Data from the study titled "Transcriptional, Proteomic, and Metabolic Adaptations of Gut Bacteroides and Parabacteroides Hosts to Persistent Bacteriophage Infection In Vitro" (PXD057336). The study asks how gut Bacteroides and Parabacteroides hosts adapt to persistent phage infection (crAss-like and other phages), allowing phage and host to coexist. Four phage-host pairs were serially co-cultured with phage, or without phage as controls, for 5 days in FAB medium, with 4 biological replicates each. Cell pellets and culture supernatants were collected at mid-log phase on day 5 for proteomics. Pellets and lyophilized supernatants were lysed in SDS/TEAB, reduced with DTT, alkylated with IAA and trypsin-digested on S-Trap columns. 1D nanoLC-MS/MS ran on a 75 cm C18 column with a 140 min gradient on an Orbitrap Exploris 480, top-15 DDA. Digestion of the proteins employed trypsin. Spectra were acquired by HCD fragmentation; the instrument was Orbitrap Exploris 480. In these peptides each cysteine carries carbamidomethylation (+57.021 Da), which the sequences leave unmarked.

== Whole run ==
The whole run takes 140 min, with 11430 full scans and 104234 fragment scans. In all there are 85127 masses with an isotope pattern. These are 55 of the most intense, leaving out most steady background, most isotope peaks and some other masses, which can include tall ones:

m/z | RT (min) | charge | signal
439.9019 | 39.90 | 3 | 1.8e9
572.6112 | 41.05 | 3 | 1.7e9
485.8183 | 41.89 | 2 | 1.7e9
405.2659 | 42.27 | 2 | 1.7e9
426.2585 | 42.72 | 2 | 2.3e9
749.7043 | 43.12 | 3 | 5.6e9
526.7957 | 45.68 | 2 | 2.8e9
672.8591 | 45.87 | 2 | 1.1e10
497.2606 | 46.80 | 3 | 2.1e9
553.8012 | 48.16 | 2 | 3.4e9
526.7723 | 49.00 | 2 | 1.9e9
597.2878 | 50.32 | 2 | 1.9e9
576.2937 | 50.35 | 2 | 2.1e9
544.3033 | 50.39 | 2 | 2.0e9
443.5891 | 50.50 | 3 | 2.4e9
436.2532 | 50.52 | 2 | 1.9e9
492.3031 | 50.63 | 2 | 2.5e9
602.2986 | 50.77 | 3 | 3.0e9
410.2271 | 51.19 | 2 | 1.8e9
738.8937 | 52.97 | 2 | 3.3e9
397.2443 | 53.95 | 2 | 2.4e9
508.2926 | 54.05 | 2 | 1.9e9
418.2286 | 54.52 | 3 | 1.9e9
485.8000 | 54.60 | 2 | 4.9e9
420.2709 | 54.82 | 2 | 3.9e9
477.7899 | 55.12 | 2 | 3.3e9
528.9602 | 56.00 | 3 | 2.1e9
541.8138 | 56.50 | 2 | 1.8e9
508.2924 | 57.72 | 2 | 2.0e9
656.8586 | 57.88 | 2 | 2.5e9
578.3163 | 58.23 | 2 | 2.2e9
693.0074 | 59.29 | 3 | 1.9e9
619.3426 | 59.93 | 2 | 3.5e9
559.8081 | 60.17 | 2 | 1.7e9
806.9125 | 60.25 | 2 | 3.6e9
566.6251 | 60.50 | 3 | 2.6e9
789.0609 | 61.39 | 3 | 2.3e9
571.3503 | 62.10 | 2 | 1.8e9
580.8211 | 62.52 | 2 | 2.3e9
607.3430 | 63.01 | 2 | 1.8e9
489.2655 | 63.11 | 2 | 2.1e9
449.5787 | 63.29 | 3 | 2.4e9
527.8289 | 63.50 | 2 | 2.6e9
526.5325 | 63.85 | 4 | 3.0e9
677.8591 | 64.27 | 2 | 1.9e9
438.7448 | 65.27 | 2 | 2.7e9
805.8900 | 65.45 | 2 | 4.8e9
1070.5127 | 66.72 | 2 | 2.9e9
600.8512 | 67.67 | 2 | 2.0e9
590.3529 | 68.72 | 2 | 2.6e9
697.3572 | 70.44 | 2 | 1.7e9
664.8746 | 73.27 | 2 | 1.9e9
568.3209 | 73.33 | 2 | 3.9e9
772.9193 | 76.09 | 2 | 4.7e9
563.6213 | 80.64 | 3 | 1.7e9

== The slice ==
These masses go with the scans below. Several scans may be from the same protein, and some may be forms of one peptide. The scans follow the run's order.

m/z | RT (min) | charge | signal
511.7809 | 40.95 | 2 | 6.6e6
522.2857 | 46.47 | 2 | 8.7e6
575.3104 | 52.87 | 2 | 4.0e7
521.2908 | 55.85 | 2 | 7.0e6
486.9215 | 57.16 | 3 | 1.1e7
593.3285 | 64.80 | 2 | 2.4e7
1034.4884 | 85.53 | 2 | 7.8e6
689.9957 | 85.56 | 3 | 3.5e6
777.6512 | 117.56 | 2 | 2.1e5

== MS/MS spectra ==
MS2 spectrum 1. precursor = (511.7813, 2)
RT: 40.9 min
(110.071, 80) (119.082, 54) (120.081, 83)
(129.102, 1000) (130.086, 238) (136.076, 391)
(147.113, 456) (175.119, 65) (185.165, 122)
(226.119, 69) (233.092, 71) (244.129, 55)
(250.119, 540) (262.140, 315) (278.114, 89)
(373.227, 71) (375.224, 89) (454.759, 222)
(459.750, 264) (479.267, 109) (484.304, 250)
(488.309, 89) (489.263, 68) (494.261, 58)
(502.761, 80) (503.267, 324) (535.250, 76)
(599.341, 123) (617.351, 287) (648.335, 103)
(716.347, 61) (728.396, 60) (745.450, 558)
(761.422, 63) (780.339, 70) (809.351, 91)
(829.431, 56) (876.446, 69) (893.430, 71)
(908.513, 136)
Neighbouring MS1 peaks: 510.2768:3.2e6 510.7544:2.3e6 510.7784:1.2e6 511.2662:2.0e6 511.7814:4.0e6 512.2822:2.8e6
Best candidate: NYKELIDK
Posterior probability: 99%
Also possible: none in contention
Source protein: Long-chain fatty acid--CoA ligase (DWX27_02440, A0A3E4KN69, Bacteroides intestinalis)
Assigned peaks:
129.102: y1-H2O
130.086: y1-NH3
136.076: imm Y
147.113: y1
244.129: y2-H2O
250.119: a2
262.140: y2
278.114: b2
373.227: y6^2+
375.224: y3
454.759: y7^2+
488.309: y4
503.267: precursor-NH3^2+
535.250: b4
599.341: y5-H2O
617.351: y5
648.335: b5
745.450: y6
761.422: b6
876.446: b7
908.513: y7

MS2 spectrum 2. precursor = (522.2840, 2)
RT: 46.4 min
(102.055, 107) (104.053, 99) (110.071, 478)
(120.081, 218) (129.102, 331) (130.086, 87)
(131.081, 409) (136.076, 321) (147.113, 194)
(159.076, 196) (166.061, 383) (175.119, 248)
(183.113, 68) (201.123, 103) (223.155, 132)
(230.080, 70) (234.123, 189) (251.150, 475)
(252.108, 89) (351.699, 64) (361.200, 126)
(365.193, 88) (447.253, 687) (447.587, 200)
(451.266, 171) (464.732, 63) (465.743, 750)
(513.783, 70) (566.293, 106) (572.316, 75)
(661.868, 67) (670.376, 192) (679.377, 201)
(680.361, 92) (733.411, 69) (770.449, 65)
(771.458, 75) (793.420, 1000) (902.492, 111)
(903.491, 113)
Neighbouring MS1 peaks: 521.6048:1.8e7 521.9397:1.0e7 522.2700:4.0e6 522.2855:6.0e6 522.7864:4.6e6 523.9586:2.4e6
Best candidate: IHNIDYLR
Posterior probability: 75%
Also possible: IHNLDYLR (confidence 25%)
Source protein: Long-chain fatty acid--CoA ligase (DWX27_02440, A0A3E4KN69, Bacteroides intestinalis)
Assigned peaks (best match):
110.071: imm H
136.076: imm Y
175.119: y1
223.155: a2
251.150: b2
252.108: int. HN
365.193: b3
451.266: y3
465.743: y7^2+
566.293: y4
679.377: y5
793.420: y6

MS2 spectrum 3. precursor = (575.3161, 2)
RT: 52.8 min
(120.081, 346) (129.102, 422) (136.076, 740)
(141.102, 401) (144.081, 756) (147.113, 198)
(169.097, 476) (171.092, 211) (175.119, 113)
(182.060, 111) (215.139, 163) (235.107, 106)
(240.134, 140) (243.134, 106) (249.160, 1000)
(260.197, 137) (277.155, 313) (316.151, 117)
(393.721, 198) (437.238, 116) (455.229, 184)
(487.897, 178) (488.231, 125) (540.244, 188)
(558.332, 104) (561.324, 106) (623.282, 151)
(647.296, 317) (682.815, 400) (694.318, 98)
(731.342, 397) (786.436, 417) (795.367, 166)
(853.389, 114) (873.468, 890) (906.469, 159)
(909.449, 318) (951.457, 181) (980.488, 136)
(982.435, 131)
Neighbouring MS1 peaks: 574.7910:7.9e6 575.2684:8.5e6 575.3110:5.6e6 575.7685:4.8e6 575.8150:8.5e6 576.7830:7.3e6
Best candidate: YISPQALETK
Posterior probability: 90%
Also possible: none in contention
Source protein: Long-chain fatty acid--CoA ligase (DWX27_02440, A0A3E4KN69, Bacteroides intestinalis)
Assigned peaks:
129.102: y1-H2O
136.076: imm Y
147.113: y1
249.160: a2
277.155: b2
393.721: y7^2+
437.238: y8^2+
561.324: y5
786.436: y7
873.468: y8

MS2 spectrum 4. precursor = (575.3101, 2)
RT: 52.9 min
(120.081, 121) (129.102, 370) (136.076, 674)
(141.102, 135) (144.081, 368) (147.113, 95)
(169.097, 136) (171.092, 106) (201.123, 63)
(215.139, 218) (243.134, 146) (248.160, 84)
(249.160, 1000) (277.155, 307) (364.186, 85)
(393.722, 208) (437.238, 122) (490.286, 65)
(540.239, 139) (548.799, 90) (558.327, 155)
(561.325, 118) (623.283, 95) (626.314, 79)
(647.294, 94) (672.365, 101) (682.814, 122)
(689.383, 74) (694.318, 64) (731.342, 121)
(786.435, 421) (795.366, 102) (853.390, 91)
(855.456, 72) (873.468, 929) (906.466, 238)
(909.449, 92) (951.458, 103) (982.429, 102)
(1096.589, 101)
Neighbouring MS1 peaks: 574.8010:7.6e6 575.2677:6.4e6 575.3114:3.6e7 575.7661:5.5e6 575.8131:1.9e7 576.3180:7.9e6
The same precursor as scan 3 and at about the same time. Recurring here: scan 3's b2, y1, y5, y7, y7^2+, y8 and y8^2+.
Best candidate: YISPQALETK
Posterior probability: 99%
Also possible: none in contention
Source protein: Long-chain fatty acid--CoA ligase (DWX27_02440, A0A3E4KN69, Bacteroides intestinalis)
Assigned peaks:
129.102: y1-H2O
136.076: imm Y
147.113: y1
201.123: int. IS
215.139: int. LE-CO
243.134: int. LE
248.160: y2
249.160: a2
277.155: b2
364.186: b3
393.722: y7^2+
437.238: y8^2+
490.286: y4
561.325: y5
689.383: y6
786.435: y7
855.456: y8-H2O
873.468: y8

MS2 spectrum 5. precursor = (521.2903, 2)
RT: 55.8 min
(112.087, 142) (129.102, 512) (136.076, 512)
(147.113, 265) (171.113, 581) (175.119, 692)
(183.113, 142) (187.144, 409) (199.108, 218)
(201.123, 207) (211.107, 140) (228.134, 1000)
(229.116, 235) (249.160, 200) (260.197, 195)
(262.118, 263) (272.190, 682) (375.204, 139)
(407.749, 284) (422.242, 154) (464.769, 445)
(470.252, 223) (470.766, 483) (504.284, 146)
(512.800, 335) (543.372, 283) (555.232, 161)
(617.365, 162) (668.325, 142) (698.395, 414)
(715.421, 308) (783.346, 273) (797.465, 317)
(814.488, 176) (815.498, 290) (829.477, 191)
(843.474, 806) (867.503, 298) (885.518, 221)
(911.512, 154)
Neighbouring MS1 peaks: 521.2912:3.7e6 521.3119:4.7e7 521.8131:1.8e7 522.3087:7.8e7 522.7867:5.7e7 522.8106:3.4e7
Best candidate: TPPLMNQLK
Posterior probability: 98%
Also possible: none in contention
Source protein: Long-chain fatty acid--CoA ligase (DWX27_02440, A0A3E4KN69, Bacteroides intestinalis)
Assigned peaks:
129.102: y1-H2O
147.113: y1
171.113: a2
199.108: b2
260.197: y2
422.242: y7^2+
470.766: y8^2+
843.474: y7
Probable second peptide in the scan: LNVGDVLRR, 2+, precursor 521.31. Ions: y1 175.119, b2 228.134, y4 543.372, y6 715.421, y7 814.488, b8 867.503

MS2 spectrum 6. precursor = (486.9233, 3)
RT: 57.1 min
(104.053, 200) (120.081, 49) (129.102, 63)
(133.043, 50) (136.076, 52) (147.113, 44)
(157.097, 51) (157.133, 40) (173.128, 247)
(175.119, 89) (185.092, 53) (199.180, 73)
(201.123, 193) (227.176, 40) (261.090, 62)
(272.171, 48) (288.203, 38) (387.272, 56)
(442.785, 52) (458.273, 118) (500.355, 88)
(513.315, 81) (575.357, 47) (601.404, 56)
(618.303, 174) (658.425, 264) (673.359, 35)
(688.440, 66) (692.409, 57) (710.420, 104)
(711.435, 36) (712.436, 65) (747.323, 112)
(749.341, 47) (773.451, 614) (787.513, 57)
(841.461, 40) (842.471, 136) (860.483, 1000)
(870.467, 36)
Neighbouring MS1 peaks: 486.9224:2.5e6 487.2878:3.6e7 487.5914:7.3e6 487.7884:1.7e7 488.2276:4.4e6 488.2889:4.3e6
Best candidate: EIRPTLMCSVPR
Posterior probability: 90%
Also possible: none in contention
Source protein: Long-chain fatty acid--CoA ligase (DWX27_02440, A0A3E4KN69, Bacteroides intestinalis)
Assigned peaks:
104.053: imm M
133.043: imm C(cam)
175.119: y1
272.171: y2
458.273: y4
618.303: y5
692.409: b6-H2O
710.420: b6
749.341: y6
841.461: b7
Probable second peptide in the scan: ISDGTLVLR, 2+, precursor 487.29. Ions: b2 201.123, y2 288.203, y3 387.272, y4 500.355, y5 601.404, y6 658.425, y7 773.451, y8 860.483

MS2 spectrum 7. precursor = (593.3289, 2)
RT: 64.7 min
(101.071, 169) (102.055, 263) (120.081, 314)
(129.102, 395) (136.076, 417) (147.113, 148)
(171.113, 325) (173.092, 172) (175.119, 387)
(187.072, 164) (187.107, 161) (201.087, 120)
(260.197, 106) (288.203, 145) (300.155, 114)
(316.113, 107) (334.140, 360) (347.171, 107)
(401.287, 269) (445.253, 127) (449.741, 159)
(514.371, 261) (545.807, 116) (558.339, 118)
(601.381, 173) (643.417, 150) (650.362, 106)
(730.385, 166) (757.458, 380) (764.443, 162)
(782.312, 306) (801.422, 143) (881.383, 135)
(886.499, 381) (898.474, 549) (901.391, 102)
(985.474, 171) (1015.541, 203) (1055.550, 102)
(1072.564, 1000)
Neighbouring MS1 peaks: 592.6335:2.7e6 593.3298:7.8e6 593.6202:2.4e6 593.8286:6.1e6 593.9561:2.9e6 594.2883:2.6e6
Best candidate: IGEENEILLR
Posterior probability: 99%
Also possible: none in contention
Source protein: Long-chain fatty acid--CoA ligase (DWX27_02440, A0A3E4KN69, Bacteroides intestinalis)
Assigned peaks:
102.055: imm E
171.113: b2
175.119: y1
187.072: int. GE
288.203: y2
300.155: b3
316.113: int. GEE
401.287: y3
514.371: y4
643.417: y5
757.458: y6
886.499: y7
1015.541: y8
1072.564: y9
Probable second peptide in the scan: HLGPDM[Oxidation]DVPAGDIGVGGR, 3+, precursor 593.62. Ions: y5 445.253, y6 558.339, y8 730.385, b7 782.312, y9 801.422, b8 881.383, y10 898.474

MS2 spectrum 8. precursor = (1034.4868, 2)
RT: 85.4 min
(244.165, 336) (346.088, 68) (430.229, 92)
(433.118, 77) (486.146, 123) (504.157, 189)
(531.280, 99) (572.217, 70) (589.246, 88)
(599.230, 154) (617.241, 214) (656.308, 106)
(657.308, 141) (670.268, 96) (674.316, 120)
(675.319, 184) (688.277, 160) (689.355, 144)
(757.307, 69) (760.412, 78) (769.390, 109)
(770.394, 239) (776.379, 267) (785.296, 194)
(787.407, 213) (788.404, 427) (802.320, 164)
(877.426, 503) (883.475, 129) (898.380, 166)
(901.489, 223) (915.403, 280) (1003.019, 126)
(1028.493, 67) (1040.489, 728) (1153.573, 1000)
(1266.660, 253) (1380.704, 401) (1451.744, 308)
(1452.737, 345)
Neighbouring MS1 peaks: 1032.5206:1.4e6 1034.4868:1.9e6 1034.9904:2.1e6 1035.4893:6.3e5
Best candidate: ASDDDLANILYTSGTTGEPK
Posterior probability: 99%
Also possible: none in contention
Source protein: Long-chain fatty acid--CoA ligase (DWX27_02440, A0A3E4KN69, Bacteroides intestinalis)
Assigned peaks:
244.165: y2
346.088: int. DDD
430.229: y4
433.118: int. SDDD
486.146: b5-H2O
504.157: b5
531.280: y5
589.246: a6
599.230: b6-H2O
617.241: b6
670.268: b7-H2O
688.277: b7
776.379: y8
785.296: b8-NH3
802.320: b8
877.426: y9
898.380: b9-NH3
915.403: b9
1028.493: b10
1040.489: y10
1153.573: y11
1266.660: y12
1380.704: y13
1451.744: y14
1452.737: y14 13C

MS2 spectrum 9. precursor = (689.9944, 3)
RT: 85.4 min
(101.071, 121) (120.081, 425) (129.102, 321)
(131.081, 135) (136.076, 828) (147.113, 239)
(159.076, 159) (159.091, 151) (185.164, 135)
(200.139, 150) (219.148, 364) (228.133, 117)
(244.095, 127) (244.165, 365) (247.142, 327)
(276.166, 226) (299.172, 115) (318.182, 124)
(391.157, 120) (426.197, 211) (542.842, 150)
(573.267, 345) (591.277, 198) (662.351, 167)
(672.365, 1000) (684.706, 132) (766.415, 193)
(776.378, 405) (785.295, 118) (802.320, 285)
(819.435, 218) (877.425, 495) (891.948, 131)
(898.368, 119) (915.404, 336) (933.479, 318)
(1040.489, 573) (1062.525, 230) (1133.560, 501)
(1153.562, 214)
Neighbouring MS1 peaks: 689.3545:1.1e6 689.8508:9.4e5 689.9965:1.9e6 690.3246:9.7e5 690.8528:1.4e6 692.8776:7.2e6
Same neutral mass as scan 8, in a different charge state and at about the same time. Shared peaks include that scan's b8, b9, y2, y8, y9, y10 and y11.
Best candidate: ASDDDLANILYTSGTTGEPK
Posterior probability: 90%
Also possible: none in contention
Source protein: Long-chain fatty acid--CoA ligase (DWX27_02440, A0A3E4KN69, Bacteroides intestinalis)
Assigned peaks:
129.102: y1-H2O
131.081: a2
136.076: imm Y
147.113: y1
159.076: b2
244.165: y2
299.172: int. LAN
776.378: y8
785.295: b8-NH3
802.320: b8
877.425: y9
915.404: b9
1040.489: y10
1153.562: y11
Probable second peptide in the scan: VFAENFPIADTR, 2+, precursor 690.36. Ions: b2 247.142, y2 276.166, b3 318.182, y6 672.365, y7 819.435, y8 933.479, y9 1062.525, y10 1133.560

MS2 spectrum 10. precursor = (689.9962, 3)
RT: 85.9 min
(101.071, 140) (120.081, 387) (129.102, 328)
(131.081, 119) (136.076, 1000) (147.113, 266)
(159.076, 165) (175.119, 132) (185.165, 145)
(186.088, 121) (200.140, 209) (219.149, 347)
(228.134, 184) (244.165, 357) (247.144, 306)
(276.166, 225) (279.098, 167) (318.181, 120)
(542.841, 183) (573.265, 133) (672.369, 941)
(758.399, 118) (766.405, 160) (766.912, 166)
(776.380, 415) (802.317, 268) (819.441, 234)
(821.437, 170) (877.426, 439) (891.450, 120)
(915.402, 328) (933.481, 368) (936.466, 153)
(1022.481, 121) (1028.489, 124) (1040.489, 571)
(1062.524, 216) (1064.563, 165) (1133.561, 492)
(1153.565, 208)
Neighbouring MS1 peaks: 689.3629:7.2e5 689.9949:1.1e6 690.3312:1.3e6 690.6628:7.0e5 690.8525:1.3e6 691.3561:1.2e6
The same precursor as scan 9 and at about the same time. Shared peaks include scan 9's b8, b9, y1, y2, y8, y9, y10 and y11.
Best candidate: ASDDDLANILYTSGTTGEPK
Posterior probability: 90%
Also possible: none in contention
Source protein: Long-chain fatty acid--CoA ligase (DWX27_02440, A0A3E4KN69, Bacteroides intestinalis)
Assigned peaks:
129.102: y1-H2O
131.081: a2
136.076: imm Y
147.113: y1
159.076: b2
186.088: int. AN
200.140: int. NI-CO
228.134: int. NI
244.165: y2
776.380: y8
802.317: b8
877.426: y9
915.402: b9
1022.481: y10-H2O
1028.489: b10
1040.489: y10
1153.565: y11
Probable second peptide in the scan: VFAENFPIADTR, 2+, precursor 690.36. Ions: y1 175.119, b2 247.144, y2 276.166, b3 318.181, y6 672.369, y8 933.481, y9 1062.524, y10 1133.561

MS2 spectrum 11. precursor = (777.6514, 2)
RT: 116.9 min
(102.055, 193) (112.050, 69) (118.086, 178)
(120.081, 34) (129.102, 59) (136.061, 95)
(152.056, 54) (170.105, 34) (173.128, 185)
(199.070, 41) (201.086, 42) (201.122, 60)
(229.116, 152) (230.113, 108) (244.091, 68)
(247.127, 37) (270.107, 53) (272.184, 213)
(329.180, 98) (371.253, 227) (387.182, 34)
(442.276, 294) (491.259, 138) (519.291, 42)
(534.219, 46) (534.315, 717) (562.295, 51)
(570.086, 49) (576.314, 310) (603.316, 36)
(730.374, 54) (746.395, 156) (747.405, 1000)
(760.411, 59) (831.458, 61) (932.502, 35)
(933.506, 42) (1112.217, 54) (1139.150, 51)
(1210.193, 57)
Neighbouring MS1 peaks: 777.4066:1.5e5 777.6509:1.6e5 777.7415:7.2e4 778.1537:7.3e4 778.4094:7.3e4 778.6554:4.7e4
Best candidate: no reliable match

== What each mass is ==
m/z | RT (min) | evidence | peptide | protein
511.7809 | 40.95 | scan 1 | NYKELIDK | Long-chain fatty acid--CoA ligase (A0A3E4KN69)
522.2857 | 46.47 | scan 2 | IHNIDYLR (I or L uncertain) | Long-chain fatty acid--CoA ligase (A0A3E4KN69)
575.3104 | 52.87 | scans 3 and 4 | YISPQALETK | Long-chain fatty acid--CoA ligase (A0A3E4KN69)
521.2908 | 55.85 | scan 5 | TPPLMNQLK | Long-chain fatty acid--CoA ligase (A0A3E4KN69)
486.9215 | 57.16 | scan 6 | EIRPTLMCSVPR | Long-chain fatty acid--CoA ligase (A0A3E4KN69)
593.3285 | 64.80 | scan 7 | IGEENEILLR | Long-chain fatty acid--CoA ligase (A0A3E4KN69)
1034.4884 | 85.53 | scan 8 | ASDDDLANILYTSGTTGEPK | Long-chain fatty acid--CoA ligase (A0A3E4KN69)
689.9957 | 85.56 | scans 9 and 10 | ASDDDLANILYTSGTTGEPK | Long-chain fatty acid--CoA ligase (A0A3E4KN69)
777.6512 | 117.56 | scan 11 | unknown | -

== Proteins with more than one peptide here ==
- Scans 1, 2, 3, 4, 5, 6, 7, 8, 9 and 10: 7 peptides of Long-chain fatty acid--CoA ligase (DWX27_02440, A0A3E4KN69, Bacteroides intestinalis). These scans cover residues 177-196, 265-276, 309-316, 320-328, 411-420, 475-484 and 590-597 of its 601 residues.